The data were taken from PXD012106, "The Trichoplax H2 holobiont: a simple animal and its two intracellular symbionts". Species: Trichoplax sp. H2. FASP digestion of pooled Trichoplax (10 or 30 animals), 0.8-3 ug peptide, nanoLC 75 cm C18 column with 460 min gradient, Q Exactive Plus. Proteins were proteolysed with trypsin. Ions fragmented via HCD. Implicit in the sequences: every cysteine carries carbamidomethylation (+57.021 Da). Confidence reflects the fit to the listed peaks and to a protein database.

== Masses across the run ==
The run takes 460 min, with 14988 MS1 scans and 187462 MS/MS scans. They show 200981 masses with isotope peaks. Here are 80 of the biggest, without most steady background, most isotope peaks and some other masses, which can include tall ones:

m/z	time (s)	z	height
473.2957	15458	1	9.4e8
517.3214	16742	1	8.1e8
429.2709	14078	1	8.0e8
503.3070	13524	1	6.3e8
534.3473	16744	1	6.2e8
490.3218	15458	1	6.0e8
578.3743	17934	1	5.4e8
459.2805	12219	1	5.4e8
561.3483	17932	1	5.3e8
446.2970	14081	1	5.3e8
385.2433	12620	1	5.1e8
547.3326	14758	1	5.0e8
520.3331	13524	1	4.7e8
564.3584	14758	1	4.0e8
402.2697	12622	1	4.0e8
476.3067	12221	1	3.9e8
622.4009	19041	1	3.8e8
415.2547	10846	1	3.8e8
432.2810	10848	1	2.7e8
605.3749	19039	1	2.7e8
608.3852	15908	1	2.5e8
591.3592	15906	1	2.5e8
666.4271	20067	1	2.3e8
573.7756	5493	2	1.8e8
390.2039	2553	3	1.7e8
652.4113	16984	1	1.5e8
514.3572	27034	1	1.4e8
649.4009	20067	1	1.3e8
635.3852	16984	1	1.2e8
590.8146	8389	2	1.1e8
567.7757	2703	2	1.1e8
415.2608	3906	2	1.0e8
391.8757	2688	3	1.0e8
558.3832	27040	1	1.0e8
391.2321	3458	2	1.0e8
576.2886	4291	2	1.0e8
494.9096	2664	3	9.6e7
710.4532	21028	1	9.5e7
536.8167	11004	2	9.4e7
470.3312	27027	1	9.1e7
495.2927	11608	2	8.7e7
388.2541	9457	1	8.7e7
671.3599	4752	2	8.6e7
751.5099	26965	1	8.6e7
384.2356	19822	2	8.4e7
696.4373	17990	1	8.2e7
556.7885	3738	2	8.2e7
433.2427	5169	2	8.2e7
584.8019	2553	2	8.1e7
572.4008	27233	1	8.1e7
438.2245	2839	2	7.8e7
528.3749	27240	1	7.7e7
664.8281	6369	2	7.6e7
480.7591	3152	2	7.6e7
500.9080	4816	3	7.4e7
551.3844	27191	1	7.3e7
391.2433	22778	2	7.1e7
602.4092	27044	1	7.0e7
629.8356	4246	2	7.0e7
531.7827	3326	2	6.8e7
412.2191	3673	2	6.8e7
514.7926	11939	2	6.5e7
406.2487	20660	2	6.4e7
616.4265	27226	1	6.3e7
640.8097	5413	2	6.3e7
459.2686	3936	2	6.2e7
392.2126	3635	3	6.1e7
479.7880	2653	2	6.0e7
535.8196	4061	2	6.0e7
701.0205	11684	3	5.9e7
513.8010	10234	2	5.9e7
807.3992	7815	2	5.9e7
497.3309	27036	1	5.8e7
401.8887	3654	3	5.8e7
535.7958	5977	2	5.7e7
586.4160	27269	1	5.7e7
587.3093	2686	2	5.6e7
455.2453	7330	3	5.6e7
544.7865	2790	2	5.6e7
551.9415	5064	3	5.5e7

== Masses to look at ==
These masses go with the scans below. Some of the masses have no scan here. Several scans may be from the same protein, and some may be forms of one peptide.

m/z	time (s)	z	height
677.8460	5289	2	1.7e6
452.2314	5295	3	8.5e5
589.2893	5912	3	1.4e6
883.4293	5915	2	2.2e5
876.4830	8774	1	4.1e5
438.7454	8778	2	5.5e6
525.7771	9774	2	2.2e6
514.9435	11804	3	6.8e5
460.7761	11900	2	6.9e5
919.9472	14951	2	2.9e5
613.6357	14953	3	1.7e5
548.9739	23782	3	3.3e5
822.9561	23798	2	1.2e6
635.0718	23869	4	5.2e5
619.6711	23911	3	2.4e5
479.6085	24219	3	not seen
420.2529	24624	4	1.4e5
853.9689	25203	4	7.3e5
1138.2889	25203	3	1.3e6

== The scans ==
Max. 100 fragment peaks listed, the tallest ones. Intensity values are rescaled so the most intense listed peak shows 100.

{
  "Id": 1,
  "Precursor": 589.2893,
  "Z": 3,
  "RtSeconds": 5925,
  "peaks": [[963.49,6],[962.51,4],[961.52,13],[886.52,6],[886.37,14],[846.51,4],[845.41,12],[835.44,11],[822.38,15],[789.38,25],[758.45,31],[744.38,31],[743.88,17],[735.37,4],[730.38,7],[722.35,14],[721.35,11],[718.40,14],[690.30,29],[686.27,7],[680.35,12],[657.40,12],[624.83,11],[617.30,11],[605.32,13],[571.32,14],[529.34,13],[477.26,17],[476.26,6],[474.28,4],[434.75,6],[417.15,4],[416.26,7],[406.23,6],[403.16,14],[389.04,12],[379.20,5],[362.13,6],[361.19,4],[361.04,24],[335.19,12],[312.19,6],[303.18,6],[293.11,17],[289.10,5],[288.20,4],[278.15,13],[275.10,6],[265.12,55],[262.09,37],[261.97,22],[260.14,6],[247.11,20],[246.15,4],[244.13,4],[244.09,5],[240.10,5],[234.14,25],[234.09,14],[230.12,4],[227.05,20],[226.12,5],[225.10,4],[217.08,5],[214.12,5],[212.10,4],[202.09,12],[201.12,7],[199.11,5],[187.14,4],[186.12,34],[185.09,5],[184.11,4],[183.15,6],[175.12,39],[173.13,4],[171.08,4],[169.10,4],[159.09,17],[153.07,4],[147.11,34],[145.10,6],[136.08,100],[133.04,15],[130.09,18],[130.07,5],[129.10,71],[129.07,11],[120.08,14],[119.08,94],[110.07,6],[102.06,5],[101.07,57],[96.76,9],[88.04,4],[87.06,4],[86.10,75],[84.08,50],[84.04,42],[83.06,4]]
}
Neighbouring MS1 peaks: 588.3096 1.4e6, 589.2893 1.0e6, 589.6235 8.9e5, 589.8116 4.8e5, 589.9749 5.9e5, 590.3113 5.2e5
Annotated peaks: 86.10 = Imm-L/I; 129.10 = y1-H2O; 101.07 = Imm-Q; 84.08 = Imm-K-NH3; 84.04 = Imm-Q-NH3; 262.09 = b2; 147.11 = y1; 744.38 = y13-NH3²⁺; 234.14 = y2; 130.09 = y1-NH3; 477.26 = y5; 159.09 = Imm-W; 743.88 = y13-H2O²⁺; 133.04 = Imm-C(cam); 234.09 = a2; 718.40 = y7; 403.16 = TWD internal; 605.32 = y6; 961.52 = y9; 335.19 = y3; 680.35 = y12-NH3²⁺; 624.83 = y11²⁺; 406.23 = y4; 226.12 = AAT-H2O internal; 88.04 = Imm-D; 244.13 = AAT internal; 417.15 = CQQ internal; 846.51 = y8
Proposed sequence: TCQQTWDKLQAATSK [high]
Protein: V-type proton ATPase subunit C (TRIADDRAFT_19844, B3RKI5, Trichoplax adhaerens)

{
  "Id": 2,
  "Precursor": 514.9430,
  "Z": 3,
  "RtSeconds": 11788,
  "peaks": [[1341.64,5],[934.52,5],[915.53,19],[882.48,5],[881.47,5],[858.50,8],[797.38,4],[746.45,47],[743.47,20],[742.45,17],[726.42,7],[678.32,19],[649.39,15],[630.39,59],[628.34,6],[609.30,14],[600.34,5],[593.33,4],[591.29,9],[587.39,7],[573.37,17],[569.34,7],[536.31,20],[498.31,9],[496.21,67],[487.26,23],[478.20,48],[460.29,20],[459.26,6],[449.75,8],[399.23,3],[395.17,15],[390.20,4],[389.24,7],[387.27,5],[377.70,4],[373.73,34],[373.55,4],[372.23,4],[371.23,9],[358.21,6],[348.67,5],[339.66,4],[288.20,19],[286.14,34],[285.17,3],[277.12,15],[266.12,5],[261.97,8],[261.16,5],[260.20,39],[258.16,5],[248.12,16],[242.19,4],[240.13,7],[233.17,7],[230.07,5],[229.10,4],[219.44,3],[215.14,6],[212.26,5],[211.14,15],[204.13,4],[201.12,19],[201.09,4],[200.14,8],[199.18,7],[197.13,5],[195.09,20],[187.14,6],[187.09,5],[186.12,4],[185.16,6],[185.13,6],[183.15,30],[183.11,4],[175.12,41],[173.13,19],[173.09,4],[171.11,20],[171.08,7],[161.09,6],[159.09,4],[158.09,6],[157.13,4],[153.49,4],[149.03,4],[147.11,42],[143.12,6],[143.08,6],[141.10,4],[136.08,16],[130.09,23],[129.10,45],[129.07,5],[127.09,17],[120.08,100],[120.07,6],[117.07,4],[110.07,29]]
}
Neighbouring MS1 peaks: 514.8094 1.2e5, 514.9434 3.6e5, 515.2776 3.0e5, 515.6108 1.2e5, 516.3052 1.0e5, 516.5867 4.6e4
Annotated peaks: 120.08 = Imm-F; 496.21 = b5; 478.20 = b5-H2O; 746.45 = y6; 129.10 = y1-H2O; 147.11 = y1; 260.20 = y2; 286.14 = STP internal; 373.73 = y6²⁺; 183.15 = PL-CO internal; 110.07 = Imm-H; 487.26 = PLFE internal; 130.09 = y1-NH3; 195.09 = b2; 536.31 = y4; 173.13 = IS-CO internal; 678.32 = b7-H2O; 201.12 = IS internal; 248.12 = b3-H2O; 395.17 = b4; 211.14 = PL internal; 649.39 = y5; 277.12 = FE internal; 609.30 = b6; 591.29 = b6-H2O; 371.23 = y3-H2O; 389.24 = y3; 233.17 = LF-CO internal; 215.14 = TI internal; 358.21 = PLF internal; 187.14 = TI-CO internal; 459.26 = TPLF internal; 197.13 = TI-H2O internal; 600.34 = PLFEL internal; 266.12 = b3; 261.16 = LF internal; 348.67 = b7²⁺; 934.52 = y8; 129.07 = GA internal; 183.11 = IS-H2O internal; 201.09 = AE internal; 173.09 = AE-CO internal; 242.19 = y2-H2O; 797.38 = b8; 390.20 = LFE internal; 339.66 = b7-H2O²⁺
Proposed sequence: HGAETISTPLFELK [high]
Protein: histidine--tRNA ligase (TRIADDRAFT_58286, B3S1G9, Trichoplax adhaerens)

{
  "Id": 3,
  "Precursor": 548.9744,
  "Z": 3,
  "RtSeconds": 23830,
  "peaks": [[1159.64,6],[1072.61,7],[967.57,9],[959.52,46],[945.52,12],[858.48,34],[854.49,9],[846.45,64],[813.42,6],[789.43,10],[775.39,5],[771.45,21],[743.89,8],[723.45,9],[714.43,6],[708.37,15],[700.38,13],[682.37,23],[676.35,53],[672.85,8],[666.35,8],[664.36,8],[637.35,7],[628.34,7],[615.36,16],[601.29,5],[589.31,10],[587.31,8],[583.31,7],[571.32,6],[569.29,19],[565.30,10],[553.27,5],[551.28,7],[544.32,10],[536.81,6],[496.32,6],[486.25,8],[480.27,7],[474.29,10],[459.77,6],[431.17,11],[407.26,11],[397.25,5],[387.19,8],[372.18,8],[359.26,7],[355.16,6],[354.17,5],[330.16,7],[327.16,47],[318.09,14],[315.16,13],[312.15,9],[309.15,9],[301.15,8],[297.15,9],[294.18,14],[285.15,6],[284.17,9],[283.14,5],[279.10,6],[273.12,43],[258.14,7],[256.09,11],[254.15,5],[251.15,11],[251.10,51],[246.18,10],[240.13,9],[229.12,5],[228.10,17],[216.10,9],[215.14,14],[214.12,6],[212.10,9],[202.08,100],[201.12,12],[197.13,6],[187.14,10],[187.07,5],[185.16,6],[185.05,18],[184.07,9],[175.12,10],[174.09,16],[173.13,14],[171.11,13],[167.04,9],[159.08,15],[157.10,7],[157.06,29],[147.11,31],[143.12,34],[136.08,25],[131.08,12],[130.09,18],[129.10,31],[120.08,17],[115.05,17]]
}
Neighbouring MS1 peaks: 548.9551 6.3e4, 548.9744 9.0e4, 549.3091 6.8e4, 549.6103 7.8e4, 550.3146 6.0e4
Annotated peaks: 846.45 = y8; 676.35 = y6; 147.11 = y1; 129.10 = a2; 682.37 = b7-H2O; 569.29 = b6-H2O; 130.09 = y1-NH3; 318.09 = SDD internal; 700.38 = b7; 945.52 = y9; 431.17 = LSDD internal; 246.18 = y2; 789.43 = y7; 589.31 = y5; 474.29 = y4; 240.13 = b3-H2O; 486.25 = b5; 387.19 = GTLD internal; 330.16 = y6-NH3²⁺; 359.26 = y3; 157.10 = b2; 258.14 = b3; 1159.64 = y11; 571.32 = y11-H2O²⁺
Proposed sequence: VGTLDTLVGLSDDLVK [high]
Protein: V-type proton ATPase subunit C (TRIADDRAFT_19844, B3RKI5, Trichoplax adhaerens)
Likely interfering peptide: DYDASQLMNIVLHK, charge 3, m/z 549.61; its peaks: 279.10 = b2; 284.17 = y2; 397.25 = y3; 496.32 = y4; 723.45 = y6; 854.49 = y7; 967.57 = y8

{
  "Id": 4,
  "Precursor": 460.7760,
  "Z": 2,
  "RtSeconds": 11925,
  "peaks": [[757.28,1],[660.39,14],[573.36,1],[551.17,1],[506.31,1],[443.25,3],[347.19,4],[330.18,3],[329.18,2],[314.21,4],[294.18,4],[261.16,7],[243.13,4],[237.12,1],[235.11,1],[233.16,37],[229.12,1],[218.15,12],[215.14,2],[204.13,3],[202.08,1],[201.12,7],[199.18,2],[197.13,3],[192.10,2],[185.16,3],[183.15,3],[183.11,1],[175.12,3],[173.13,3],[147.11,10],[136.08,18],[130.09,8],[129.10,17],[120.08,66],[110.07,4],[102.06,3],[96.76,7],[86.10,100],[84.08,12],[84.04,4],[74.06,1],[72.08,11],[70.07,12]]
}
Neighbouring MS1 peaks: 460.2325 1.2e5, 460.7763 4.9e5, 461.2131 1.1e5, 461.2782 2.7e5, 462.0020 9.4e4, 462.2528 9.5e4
Annotated peaks: 86.10 = Imm-L/I; 120.08 = Imm-F; 233.16 = a2; 129.10 = y1-H2O; 660.39 = y6; 84.08 = Imm-K-NH3; 218.15 = y2; 147.11 = y1; 130.09 = y1-NH3; 201.12 = y2-NH3; 261.16 = b2; 84.04 = Imm-E-H2O; 243.13 = LE internal; 314.21 = SIL internal; 347.19 = y3; 102.06 = Imm-E; 330.18 = b3-H2O; 443.25 = y4-NH3; 329.18 = y3-H2O; 215.14 = LE-CO internal; 573.36 = y5; 235.11 = FS internal
Proposed sequence: LFSILEAK [high]
Protein: histidine--tRNA ligase (TRIADDRAFT_58286, B3S1G9, Trichoplax adhaerens)

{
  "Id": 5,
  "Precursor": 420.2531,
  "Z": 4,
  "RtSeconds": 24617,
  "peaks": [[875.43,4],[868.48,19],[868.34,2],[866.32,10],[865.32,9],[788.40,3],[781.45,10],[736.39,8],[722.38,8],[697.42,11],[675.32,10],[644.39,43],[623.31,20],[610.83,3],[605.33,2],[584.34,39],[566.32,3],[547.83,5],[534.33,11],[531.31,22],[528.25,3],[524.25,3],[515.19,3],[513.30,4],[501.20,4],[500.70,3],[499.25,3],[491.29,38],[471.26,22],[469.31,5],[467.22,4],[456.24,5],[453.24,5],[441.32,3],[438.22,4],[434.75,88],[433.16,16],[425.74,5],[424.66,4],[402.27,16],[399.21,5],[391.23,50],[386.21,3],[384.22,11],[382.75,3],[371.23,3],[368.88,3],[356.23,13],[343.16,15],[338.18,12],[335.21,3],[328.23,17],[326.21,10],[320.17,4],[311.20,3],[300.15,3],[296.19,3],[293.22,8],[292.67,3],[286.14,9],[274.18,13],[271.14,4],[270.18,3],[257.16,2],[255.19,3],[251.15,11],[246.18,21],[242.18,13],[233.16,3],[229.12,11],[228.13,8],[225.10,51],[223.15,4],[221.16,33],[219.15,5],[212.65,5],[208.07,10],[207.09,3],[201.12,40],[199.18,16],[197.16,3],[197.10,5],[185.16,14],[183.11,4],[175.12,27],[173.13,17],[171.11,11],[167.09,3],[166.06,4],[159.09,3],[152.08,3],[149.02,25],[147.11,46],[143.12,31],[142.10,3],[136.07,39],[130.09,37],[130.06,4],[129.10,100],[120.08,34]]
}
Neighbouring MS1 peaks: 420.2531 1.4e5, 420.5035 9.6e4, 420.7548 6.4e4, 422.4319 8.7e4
Annotated peaks: 129.10 = y1-H2O; 434.75 = y8²⁺; 391.23 = y7²⁺; 147.11 = y1; 644.39 = y6; 584.34 = b6; 491.29 = y9²⁺; 130.09 = y1-NH3; 531.31 = y5; 246.18 = y2; 868.48 = y8; 173.13 = y3²⁺; 328.23 = a4; 402.27 = y4; 343.16 = GGLD internal; 356.23 = b4; 242.18 = b2; 697.42 = b7; 781.45 = y7; 286.14 = GLD internal; 228.13 = GGL internal; 547.83 = y10²⁺; 425.74 = y8-H2O²⁺; 469.31 = b5; 513.30 = y5-H2O; 566.32 = b6-H2O; 300.15 = LEG internal; 441.32 = a5; 292.67 = b6²⁺; 605.33 = y11²⁺
Proposed sequence: LKGGLDLISHLEGVVK [high]
Protein: histidine--tRNA ligase (TRIADDRAFT_58286, B3S1G9, Trichoplax adhaerens)

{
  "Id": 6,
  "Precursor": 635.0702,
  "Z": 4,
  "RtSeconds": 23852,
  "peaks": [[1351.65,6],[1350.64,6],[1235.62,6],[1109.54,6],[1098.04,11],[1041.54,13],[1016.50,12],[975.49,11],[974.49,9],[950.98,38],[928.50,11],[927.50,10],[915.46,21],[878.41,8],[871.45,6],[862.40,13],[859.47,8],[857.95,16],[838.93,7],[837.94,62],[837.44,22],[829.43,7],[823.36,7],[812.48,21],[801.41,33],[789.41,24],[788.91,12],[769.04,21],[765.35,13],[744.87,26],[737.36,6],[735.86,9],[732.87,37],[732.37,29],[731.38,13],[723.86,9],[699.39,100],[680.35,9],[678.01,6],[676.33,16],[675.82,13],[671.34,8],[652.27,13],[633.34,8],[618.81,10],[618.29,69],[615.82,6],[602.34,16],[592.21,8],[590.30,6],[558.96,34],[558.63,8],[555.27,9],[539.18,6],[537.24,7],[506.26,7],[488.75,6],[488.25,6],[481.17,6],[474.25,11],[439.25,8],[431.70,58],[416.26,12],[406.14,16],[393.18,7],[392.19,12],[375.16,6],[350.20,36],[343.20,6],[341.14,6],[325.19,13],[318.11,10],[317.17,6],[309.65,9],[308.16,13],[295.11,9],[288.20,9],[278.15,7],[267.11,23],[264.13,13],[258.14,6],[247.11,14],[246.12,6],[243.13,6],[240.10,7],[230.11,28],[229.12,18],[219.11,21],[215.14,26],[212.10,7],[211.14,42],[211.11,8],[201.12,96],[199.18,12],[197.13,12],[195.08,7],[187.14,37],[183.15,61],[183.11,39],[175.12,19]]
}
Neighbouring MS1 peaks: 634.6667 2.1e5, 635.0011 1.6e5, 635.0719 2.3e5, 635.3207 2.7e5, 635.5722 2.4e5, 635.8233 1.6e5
Annotated peaks: 618.29 = y5; 950.98 = y16²⁺; 187.14 = a2; 801.41 = y13²⁺; 732.37 = y18³⁺; 215.14 = b2; 744.87 = y12²⁺; 915.46 = y15²⁺; 857.95 = y14²⁺; 731.38 = y6; 325.19 = b3-H2O; 1016.50 = y17²⁺; 197.13 = b2-H2O; 392.19 = y3; 1098.04 = y18²⁺; 318.11 = MAD internal; 735.86 = y12-H2O²⁺; 309.65 = y5²⁺; 680.35 = y11²⁺; 974.49 = y8; 671.34 = y11-H2O²⁺; 859.47 = y7; 393.18 = TQY internal; 823.36 = b7; 278.15 = y2; 506.26 = b4; 341.14 = PEN internal; 343.20 = b3; 481.17 = YMAD internal; 375.16 = y3-NH3; 488.25 = b4-H2O; 678.01 = y17³⁺; 615.82 = y10²⁺
Proposed sequence: LTQYMADILEEQKDKLPENMK [high]
Protein: V-type proton ATPase subunit C (TRIADDRAFT_19844, B3RKI5, Trichoplax adhaerens)

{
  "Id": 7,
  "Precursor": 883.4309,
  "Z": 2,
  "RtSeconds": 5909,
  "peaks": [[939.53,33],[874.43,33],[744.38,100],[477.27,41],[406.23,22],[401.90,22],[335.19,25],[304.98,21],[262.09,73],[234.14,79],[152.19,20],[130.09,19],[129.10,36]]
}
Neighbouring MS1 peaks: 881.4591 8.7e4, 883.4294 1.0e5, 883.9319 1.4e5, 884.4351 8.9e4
The same neutral mass as scan 1, in a different charge state and at about the same time. Shared peaks include that scan's b2, y2, y3, y4 and y5.
Annotated peaks: 744.38 = y13-NH3²⁺; 234.14 = y2; 262.09 = b2; 477.27 = y5; 129.10 = y1-H2O; 874.43 = precursor-H2O²⁺; 335.19 = y3; 406.23 = y4; 130.09 = y1-NH3
Proposed sequence: TCQQTWDKLQAATSK [fairly high]
Protein: V-type proton ATPase subunit C (TRIADDRAFT_19844, B3RKI5, Trichoplax adhaerens)

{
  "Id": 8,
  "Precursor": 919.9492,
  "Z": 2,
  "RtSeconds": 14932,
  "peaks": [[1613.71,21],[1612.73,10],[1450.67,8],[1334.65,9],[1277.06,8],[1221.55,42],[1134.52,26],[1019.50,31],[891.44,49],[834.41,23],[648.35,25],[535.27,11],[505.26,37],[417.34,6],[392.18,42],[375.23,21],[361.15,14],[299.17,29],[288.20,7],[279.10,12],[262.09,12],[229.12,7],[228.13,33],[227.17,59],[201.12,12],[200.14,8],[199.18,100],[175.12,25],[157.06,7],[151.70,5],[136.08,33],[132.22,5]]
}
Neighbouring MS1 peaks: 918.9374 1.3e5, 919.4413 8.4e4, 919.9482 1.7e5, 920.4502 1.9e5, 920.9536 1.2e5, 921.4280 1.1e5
Annotated peaks: 199.18 = a2; 227.17 = b2; 891.44 = y8; 1221.55 = y11; 392.18 = IYD internal; 505.26 = b4; 136.08 = Imm-Y; 1019.50 = y9; 1134.52 = y10; 175.12 = y1; 648.35 = y5; 834.41 = y7; 375.23 = y3; 361.15 = LCS internal; 201.12 = LS internal; 279.10 = YD internal; 535.27 = y4; 1612.73 = y14; 1334.65 = y12; 288.20 = y2; 229.12 = DL internal
Proposed sequence: LIYDLSDQGGELCSLR [high]
Protein: histidine--tRNA ligase (TRIADDRAFT_58286, B3S1G9, Trichoplax adhaerens)

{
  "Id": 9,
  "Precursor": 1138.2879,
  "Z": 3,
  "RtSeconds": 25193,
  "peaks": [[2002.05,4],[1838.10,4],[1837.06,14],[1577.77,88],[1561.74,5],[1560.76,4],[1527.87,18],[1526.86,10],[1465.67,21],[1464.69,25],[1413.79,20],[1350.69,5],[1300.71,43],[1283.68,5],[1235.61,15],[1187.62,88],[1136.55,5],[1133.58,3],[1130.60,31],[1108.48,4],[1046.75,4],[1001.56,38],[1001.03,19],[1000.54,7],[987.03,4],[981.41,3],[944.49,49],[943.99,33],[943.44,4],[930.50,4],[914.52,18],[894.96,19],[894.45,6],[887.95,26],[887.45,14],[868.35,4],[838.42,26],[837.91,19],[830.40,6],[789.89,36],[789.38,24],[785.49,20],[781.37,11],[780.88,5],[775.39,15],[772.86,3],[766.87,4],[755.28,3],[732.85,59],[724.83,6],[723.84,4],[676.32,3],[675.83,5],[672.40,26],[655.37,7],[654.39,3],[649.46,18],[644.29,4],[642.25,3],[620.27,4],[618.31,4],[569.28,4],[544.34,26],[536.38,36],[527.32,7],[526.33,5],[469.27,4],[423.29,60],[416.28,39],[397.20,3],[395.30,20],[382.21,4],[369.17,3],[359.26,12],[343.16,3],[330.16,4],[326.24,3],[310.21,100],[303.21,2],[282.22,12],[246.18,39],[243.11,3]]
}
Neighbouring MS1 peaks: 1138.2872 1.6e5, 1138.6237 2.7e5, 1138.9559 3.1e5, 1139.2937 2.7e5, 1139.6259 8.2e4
Annotated peaks: 310.21 = PLV internal; 1577.77 = b13; 1187.62 = y11; 423.29 = IPLV internal; 732.85 = b12²⁺; 944.49 = b16²⁺ isotope; 1300.71 = y12; 246.18 = y2; 416.28 = y4; 1001.56 = y9; 536.38 = PLVII internal; 789.89 = b13²⁺ isotope; 943.99 = b16²⁺; 1130.60 = y10; 544.34 = y5; 838.42 = b14²⁺ isotope; 672.40 = y6; 1464.69 = b12; 789.38 = b13²⁺; 1413.79 = y13; 785.49 = y7; 837.91 = b14²⁺; 649.46 = PLVIII internal; 1527.87 = y14 isotope; 914.52 = y8; 1235.61 = b10; 359.26 = y3; 1526.86 = y14; 527.32 = y5-NH3; 1000.54 = b17²⁺; 655.37 = y6-NH3; 894.45 = b15²⁺; 780.88 = b13-NH3²⁺; 1136.55 = b9; 1283.68 = y23²⁺; 618.31 = b10²⁺; 723.84 = b12-H2O²⁺; 330.16 = SEL internal; 469.27 = b4; 326.24 = LVI internal; 243.11 = NQ internal; 343.16 = EVN internal
Proposed sequence: LLNQLQHCEVNDIPLVIIIGESELQQGIVK [high]
Protein: histidine--tRNA ligase (TRIADDRAFT_58286, B3S1G9, Trichoplax adhaerens)

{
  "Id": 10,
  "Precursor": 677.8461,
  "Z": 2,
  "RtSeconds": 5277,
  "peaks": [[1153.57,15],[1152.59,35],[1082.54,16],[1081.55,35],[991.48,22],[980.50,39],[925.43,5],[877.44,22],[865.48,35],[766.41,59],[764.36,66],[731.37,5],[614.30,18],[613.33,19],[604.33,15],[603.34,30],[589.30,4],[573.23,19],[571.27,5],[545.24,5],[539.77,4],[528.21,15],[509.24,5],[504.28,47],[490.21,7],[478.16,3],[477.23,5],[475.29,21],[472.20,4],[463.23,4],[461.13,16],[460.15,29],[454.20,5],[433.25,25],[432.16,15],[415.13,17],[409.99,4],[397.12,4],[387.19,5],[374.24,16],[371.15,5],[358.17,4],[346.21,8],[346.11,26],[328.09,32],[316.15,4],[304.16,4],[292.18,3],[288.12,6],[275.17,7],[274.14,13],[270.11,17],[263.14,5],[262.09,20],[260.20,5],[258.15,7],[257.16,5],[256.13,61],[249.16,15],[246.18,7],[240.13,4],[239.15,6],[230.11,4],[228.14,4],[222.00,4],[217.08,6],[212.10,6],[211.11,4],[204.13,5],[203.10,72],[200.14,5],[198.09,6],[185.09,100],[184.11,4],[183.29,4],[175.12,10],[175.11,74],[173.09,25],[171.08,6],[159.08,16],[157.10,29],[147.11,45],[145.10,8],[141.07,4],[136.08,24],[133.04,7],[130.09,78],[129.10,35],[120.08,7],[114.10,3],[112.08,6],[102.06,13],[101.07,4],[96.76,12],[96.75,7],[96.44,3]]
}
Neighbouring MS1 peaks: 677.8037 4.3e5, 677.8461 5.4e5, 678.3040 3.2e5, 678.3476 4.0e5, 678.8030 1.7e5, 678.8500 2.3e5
Annotated peaks: 185.09 = b2-H2O; 130.09 = y1-NH3; 175.11 = a2; 203.10 = b2; 256.13 = b3-H2O; 766.41 = y7; 504.28 = y5; 147.11 = y1; 980.50 = y9; 129.10 = y1-H2O; 1081.55 = y10; 865.48 = y8; 1152.59 = y11; 603.34 = y6; 173.09 = TA internal; 433.25 = VYVA internal; 136.08 = Imm-Y; 991.48 = b10-H2O; 270.11 = ATD-H2O internal; 159.08 = AS internal; 274.14 = b3; 346.21 = y3; 145.10 = TA-CO internal; 275.17 = y2; 490.21 = b5; 258.15 = y2-NH3; 288.12 = ATD internal; 212.10 = ASA-H2O internal; 387.19 = ATDV internal; 571.27 = b6-H2O; 477.23 = DVYV internal; 263.14 = VY internal; 257.16 = y2-H2O; 230.11 = ASA internal; 358.17 = ASAQ internal; 101.07 = Imm-Q; 316.15 = TDV internal; 472.20 = b5-H2O; 141.07 = AS-H2O internal
Proposed sequence: TTATDVYVASAQK [high]
Protein: histidine--tRNA ligase (TRIADDRAFT_58286, B3S1G9, Trichoplax adhaerens)
Likely interfering peptide: ESM(+15.99)NICETNLK, charge 2, m/z 677.80; its peaks: 217.08 = b2; 260.20 = y2; 374.24 = y3; 475.29 = y4; 478.16 = b4; 604.33 = y5; 764.36 = y6; 877.44 = y7

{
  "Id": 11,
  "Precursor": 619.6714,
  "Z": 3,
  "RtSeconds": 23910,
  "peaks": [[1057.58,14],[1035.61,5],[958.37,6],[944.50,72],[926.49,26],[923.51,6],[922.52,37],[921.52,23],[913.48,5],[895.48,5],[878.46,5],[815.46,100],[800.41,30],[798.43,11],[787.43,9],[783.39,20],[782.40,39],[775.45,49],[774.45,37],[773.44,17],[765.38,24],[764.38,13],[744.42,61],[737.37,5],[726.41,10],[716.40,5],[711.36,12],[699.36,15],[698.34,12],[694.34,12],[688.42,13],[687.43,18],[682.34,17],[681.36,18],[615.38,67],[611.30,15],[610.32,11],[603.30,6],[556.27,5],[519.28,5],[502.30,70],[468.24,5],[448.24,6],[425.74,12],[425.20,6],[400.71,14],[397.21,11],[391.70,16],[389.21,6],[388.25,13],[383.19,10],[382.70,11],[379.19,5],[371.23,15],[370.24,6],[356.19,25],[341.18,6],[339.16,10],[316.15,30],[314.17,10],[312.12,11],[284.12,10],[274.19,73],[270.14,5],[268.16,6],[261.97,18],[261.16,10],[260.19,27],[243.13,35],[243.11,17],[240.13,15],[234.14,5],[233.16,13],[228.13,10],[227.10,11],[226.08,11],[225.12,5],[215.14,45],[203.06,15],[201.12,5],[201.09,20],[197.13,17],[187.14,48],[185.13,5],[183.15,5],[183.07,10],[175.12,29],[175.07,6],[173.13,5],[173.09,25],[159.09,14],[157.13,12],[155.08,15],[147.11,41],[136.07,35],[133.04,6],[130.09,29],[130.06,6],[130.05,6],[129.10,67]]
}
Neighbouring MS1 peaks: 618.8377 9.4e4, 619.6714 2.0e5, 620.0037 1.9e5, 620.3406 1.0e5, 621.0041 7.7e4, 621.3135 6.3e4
Annotated peaks: 815.46 = y7; 944.50 = y8; 502.30 = y4; 615.38 = y5; 129.10 = y1-H2O; 744.42 = y6; 187.14 = TL-CO internal; 215.14 = TL internal; 147.11 = y1; 782.40 = b7-H2O; 243.13 = EL internal; 800.41 = b7; 130.09 = y1-NH3; 260.19 = y2; 926.49 = y8-H2O; 173.09 = AT internal; 356.19 = LNQ internal; 201.09 = EA internal; 681.36 = b6-H2O; 243.11 = NQ internal; 197.13 = TL-H2O internal; 682.34 = b6-NH3; 391.70 = b7-H2O²⁺; 240.13 = b2-NH3; 699.36 = b6; 371.23 = y3-NH3; 611.30 = b5-NH3; 155.08 = AT-H2O internal; 1057.58 = y9; 400.71 = b7²⁺; 388.25 = y3; 157.13 = LA-CO internal; 610.32 = b5-H2O; 798.43 = y7-NH3; 183.07 = EA-H2O internal; 726.41 = y6-H2O; 314.17 = ELA internal; 228.13 = LN internal; 448.24 = b8-H2O²⁺; 341.18 = b6-H2O²⁺; 370.24 = y3-H2O; 225.12 = EL-H2O internal; 895.48 = b8-H2O; 185.13 = LA internal
Proposed sequence: QKEELATLEAELNQLK [high]
Protein: histidine--tRNA ligase (TRIADDRAFT_58286, B3S1G9, Trichoplax adhaerens)

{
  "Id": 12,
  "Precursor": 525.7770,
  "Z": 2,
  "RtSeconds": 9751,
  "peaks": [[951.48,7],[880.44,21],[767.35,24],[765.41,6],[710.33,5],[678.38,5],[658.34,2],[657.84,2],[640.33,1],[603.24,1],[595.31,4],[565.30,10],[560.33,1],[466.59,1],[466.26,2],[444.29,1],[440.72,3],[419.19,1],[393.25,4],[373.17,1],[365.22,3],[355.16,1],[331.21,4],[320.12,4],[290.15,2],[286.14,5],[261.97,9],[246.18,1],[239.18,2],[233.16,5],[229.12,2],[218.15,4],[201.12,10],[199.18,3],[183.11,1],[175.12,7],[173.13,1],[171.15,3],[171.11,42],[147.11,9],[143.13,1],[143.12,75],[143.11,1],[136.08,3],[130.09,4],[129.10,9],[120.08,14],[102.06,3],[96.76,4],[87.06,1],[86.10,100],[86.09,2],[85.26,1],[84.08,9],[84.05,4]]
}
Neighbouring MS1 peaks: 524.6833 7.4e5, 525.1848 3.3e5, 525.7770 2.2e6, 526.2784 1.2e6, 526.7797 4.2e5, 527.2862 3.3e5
Annotated peaks: 86.10 = Imm-L/I; 143.12 = a2; 171.11 = b2; 880.44 = y8; 120.08 = Imm-F; 201.12 = SI internal; 565.30 = y5; 129.10 = y1-H2O; 147.11 = y1; 84.08 = Imm-K-NH3; 951.48 = y9; 765.41 = y7; 286.14 = b3; 678.38 = y6; 130.09 = y1-NH3; 393.25 = y3; 320.12 = GDF internal; 440.72 = y8²⁺; 246.18 = y2; 419.19 = GDFV internal; 173.13 = SI-CO internal; 373.17 = b4; 183.11 = SI-H2O internal; 355.16 = b4-H2O
Proposed sequence: VADSIGDFVK [high]
Protein: histidine--tRNA ligase (TRIADDRAFT_58286, B3S1G9, Trichoplax adhaerens)

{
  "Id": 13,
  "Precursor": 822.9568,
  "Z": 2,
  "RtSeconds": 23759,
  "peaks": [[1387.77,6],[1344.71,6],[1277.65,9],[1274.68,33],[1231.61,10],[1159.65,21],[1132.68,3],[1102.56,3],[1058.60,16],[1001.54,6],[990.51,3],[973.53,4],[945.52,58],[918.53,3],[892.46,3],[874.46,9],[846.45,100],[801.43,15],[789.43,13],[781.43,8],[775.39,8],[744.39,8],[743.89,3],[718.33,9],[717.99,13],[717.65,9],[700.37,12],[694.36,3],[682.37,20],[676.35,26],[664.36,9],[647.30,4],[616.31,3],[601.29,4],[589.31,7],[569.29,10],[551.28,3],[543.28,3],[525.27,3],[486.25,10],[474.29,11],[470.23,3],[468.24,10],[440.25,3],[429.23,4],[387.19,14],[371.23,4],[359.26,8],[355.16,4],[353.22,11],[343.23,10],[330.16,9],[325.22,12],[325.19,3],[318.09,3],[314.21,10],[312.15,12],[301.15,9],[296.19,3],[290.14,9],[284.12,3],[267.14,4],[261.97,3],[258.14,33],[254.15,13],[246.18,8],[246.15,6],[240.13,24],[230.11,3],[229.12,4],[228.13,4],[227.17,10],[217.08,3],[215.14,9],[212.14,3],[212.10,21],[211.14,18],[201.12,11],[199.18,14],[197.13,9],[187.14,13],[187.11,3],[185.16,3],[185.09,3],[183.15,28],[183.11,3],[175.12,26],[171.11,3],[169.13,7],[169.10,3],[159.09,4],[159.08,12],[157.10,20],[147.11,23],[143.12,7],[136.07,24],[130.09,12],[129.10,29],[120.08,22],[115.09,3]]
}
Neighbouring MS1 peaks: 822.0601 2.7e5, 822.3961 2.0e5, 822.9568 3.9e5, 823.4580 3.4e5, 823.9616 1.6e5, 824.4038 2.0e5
The same neutral mass as scan 3, in a different charge state. Shared peaks include that scan's y3, y4, y5, y6, y7, y8, y9 and y11.
Annotated peaks: 846.45 = y8; 945.52 = y9; 1274.68 = y12; 258.14 = b3; 129.10 = a2; 676.35 = y6; 240.13 = b3-H2O; 147.11 = y1; 1159.65 = y11; 682.37 = b7-H2O; 157.10 = b2; 1058.60 = y10; 387.19 = GTLD internal; 789.43 = y7; 187.14 = TL-CO internal; 312.15 = TLD-H2O internal; 159.08 = GT internal; 130.09 = y1-NH3; 474.29 = y4; 353.22 = b4-H2O; 201.12 = LS internal; 486.25 = b5; 569.29 = b6-H2O; 468.24 = b5-H2O; 343.23 = a4; 314.21 = TLV internal; 330.16 = TLD internal; 215.14 = TL internal; 197.13 = TL-H2O internal; 246.18 = y2; 359.26 = y3; 781.43 = b8-H2O; 143.12 = GL-CO internal; 589.31 = y5; 1387.77 = y13; 429.23 = DTLV internal; 229.12 = LD internal; 371.23 = b4; 171.11 = GL internal; 296.19 = TLV-H2O internal; 183.11 = LS-H2O internal; 318.09 = SDD internal; 217.08 = DT internal
Proposed sequence: VGTLDTLVGLSDDLVK [high]
Protein: V-type proton ATPase subunit C (TRIADDRAFT_19844, B3RKI5, Trichoplax adhaerens)

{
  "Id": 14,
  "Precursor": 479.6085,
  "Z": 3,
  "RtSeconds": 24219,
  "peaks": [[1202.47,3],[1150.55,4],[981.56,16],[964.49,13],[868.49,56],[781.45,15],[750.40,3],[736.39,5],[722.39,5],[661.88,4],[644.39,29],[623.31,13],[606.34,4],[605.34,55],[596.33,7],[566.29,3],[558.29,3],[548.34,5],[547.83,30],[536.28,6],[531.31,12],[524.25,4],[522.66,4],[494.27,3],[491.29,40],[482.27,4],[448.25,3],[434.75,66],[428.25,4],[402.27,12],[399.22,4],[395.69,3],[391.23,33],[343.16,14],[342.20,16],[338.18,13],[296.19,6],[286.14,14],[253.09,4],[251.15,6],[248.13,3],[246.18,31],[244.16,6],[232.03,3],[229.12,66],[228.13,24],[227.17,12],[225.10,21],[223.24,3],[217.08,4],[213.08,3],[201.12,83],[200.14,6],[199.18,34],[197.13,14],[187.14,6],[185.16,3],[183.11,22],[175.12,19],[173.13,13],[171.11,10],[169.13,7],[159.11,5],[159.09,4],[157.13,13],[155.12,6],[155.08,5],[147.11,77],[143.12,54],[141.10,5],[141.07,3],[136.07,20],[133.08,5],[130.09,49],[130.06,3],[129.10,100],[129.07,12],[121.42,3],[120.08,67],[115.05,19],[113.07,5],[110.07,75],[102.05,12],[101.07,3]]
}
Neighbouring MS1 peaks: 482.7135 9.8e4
Compared with scan 5, this peptide measures about 241.18 Da lighter. The peaks in common include that scan's y6, y7, y7²⁺, y8, y8²⁺, y9²⁺, y10²⁺ and y11²⁺. Shifted by that mass: that scan's b4 to 115.05 (b2 here), b5 to 228.13 (b3 here), b6 to 343.16 (b4 here).
Annotated peaks: 129.10 = y1-H2O; 201.12 = IS internal; 147.11 = y1; 110.07 = Imm-H; 434.75 = y8²⁺; 229.12 = LD internal; 868.49 = y8; 605.34 = y11²⁺; 143.12 = GL-CO internal; 130.09 = y1-NH3; 491.29 = y9²⁺; 199.18 = LI-CO internal; 391.23 = y7²⁺; 246.18 = y2; 547.83 = y10²⁺; 644.39 = y6; 228.13 = b3; 183.11 = IS-H2O internal; 225.10 = SH internal; 115.05 = b2; 342.20 = LDL internal; 981.56 = y9; 781.45 = y7; 286.14 = GLD internal; 343.16 = b4; 338.18 = ISH internal; 173.13 = y3²⁺; 531.31 = y5; 102.05 = Imm-E; 402.27 = y4; 227.17 = LI internal; 171.11 = GL internal; 596.33 = y11-H2O²⁺; 200.14 = a3; 251.15 = HL internal; 661.88 = y12²⁺; 399.22 = GLDL internal
Proposed sequence: GGLDLISHLEGVVK [high]
Protein: histidine--tRNA ligase (TRIADDRAFT_58286, B3S1G9, Trichoplax adhaerens)

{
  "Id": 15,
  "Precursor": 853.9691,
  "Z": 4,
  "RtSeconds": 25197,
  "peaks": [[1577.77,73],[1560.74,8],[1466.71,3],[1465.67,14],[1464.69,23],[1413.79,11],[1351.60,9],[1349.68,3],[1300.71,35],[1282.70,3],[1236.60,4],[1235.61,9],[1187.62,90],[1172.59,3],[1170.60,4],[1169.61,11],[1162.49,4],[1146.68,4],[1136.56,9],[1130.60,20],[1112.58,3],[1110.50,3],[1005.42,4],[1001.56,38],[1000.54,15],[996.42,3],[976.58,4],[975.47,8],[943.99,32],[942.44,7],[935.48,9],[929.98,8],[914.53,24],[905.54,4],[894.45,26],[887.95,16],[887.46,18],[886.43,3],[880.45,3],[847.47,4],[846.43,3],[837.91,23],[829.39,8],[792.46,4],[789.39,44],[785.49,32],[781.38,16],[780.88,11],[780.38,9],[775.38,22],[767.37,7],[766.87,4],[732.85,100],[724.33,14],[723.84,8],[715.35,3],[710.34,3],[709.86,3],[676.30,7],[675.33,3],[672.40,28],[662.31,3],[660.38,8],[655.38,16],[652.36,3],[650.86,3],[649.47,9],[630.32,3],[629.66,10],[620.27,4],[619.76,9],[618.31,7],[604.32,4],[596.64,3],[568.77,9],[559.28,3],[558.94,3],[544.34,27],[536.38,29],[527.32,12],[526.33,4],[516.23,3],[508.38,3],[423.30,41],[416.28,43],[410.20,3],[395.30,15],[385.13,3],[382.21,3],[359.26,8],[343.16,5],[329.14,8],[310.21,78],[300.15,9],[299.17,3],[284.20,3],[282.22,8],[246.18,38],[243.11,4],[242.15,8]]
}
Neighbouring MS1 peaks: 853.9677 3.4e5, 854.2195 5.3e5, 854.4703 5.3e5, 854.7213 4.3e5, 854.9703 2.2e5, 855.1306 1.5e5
The same neutral mass as scan 9, in a different charge state and at about the same time. Shared peaks include that scan's y6, y7, y8, y9, y10, y11, y12 and y13.
Annotated peaks: 732.85 = b12²⁺; 1187.62 = y11; 310.21 = PLV internal; 1577.77 = b13; 789.39 = b13²⁺; 416.28 = y4; 423.30 = IPLV internal; 246.18 = y2; 1001.56 = y9; 1300.71 = y12; 943.99 = b16²⁺; 785.49 = y7; 536.38 = PLVII internal; 672.40 = y6; 544.34 = y5; 894.45 = b15²⁺; 914.53 = y8; 1464.69 = b12; 837.91 = b14²⁺; 1130.60 = y10; 655.38 = y6-NH3; 781.38 = b13-NH3²⁺ isotope; 1000.54 = b17²⁺; 724.33 = b12-NH3²⁺; 527.32 = y5-NH3; 1169.61 = y11-H2O; 1413.79 = y13; 780.88 = b13-NH3²⁺; 300.15 = IGE internal; 649.47 = PLVIII internal; 1235.61 = b10; 780.38 = b13-H2O²⁺; 1136.56 = b9; 568.77 = b9²⁺; 935.48 = b16-NH3²⁺; 1560.74 = b13-NH3; 829.39 = b14-NH3²⁺; 329.14 = VND internal; 359.26 = y3; 723.84 = b12-H2O²⁺; 242.15 = QL internal; 618.31 = b10²⁺; 343.16 = EVN internal; 847.47 = b7; 243.11 = NQ internal; 1170.60 = y11-NH3; 299.17 = QGI internal; 675.33 = b11²⁺; 1112.58 = y10-H2O; 284.20 = IIG internal; 1282.70 = y12-H2O; 650.86 = y12²⁺
Proposed sequence: LLNQLQHCEVNDIPLVIIIGESELQQGIVK [high]
Protein: histidine--tRNA ligase (TRIADDRAFT_58286, B3S1G9, Trichoplax adhaerens)

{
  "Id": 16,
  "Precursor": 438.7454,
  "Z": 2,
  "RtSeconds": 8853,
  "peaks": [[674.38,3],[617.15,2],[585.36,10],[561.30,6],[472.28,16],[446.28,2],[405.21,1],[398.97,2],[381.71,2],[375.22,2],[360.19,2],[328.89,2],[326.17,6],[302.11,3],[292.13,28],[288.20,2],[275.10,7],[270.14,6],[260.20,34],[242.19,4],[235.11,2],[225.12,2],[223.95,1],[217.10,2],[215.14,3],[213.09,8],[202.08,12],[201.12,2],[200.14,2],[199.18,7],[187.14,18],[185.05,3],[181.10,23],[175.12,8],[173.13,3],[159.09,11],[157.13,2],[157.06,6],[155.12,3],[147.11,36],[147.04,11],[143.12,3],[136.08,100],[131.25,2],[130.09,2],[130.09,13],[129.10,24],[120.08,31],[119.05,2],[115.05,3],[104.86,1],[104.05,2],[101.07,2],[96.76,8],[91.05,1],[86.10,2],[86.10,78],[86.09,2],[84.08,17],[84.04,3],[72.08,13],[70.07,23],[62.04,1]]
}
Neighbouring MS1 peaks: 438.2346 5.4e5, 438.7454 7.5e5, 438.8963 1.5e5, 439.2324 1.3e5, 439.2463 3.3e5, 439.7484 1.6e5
Annotated peaks: 136.08 = Imm-Y; 86.10 = Imm-L/I; 147.11 = y1; 260.20 = y2; 292.13 = b2; 129.10 = y1-H2O; 70.07 = Imm-P; 84.08 = Imm-K-NH3; 472.28 = y4; 130.09 = y1-NH3; 585.36 = y5; 213.09 = PD internal; 275.10 = b2-NH3; 326.17 = LPD internal; 242.19 = y2-H2O; 84.04 = Imm-Q-NH3; 375.22 = y3; 101.07 = Imm-Q; 405.21 = b3
Proposed sequence: YQLPDLK [high]
Protein: V-type proton ATPase subunit C (TRIADDRAFT_19844, B3RKI5, Trichoplax adhaerens)

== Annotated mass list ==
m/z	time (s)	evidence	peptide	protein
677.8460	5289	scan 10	TTATDVYVASAQK	histidine--tRNA ligase (B3S1G9)
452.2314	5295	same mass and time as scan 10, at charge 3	TTATDVYVASAQK	histidine--tRNA ligase (B3S1G9)
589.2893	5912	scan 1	TCQQTWDKLQAATSK	V-type proton ATPase subunit C (B3RKI5)
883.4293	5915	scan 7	TCQQTWDKLQAATSK	V-type proton ATPase subunit C (B3RKI5)
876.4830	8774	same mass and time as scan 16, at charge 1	YQLPDLK	V-type proton ATPase subunit C (B3RKI5)
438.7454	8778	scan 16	YQLPDLK	V-type proton ATPase subunit C (B3RKI5)
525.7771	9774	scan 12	VADSIGDFVK	histidine--tRNA ligase (B3S1G9)
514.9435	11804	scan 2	HGAETISTPLFELK	histidine--tRNA ligase (B3S1G9)
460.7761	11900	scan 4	LFSILEAK	histidine--tRNA ligase (B3S1G9)
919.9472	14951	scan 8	LIYDLSDQGGELCSLR	histidine--tRNA ligase (B3S1G9)
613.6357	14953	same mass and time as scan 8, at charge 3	LIYDLSDQGGELCSLR	histidine--tRNA ligase (B3S1G9)
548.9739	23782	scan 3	VGTLDTLVGLSDDLVK	V-type proton ATPase subunit C (B3RKI5)
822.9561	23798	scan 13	VGTLDTLVGLSDDLVK	V-type proton ATPase subunit C (B3RKI5)
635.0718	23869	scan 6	LTQYMADILEEQKDKLPENMK	V-type proton ATPase subunit C (B3RKI5)
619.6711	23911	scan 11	QKEELATLEAELNQLK	histidine--tRNA ligase (B3S1G9)
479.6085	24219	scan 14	GGLDLISHLEGVVK	histidine--tRNA ligase (B3S1G9)
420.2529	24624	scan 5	LKGGLDLISHLEGVVK	histidine--tRNA ligase (B3S1G9)
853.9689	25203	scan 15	LLNQLQHCEVNDIPLVIIIGESELQQGIVK	histidine--tRNA ligase (B3S1G9)
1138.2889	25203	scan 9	LLNQLQHCEVNDIPLVIIIGESELQQGIVK	histidine--tRNA ligase (B3S1G9)

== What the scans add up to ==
- Scans 1, 3, 6, 7, 13 and 16: 4 peptides of V-type proton ATPase subunit C (TRIADDRAFT_19844, B3RKI5, Trichoplax adhaerens). These scans cover residues 16-30, 41-63 and 75-95 of its 379 residues.
- Scans 2, 4, 5, 8, 9, 10, 11, 12, 14 and 15: 9 peptides of histidine--tRNA ligase (TRIADDRAFT_58286, B3S1G9, Trichoplax adhaerens). These scans cover residues 18-33, 75-88, 101-116, 250-275, 369-376, 383-395 and 425-454 of its 484 residues.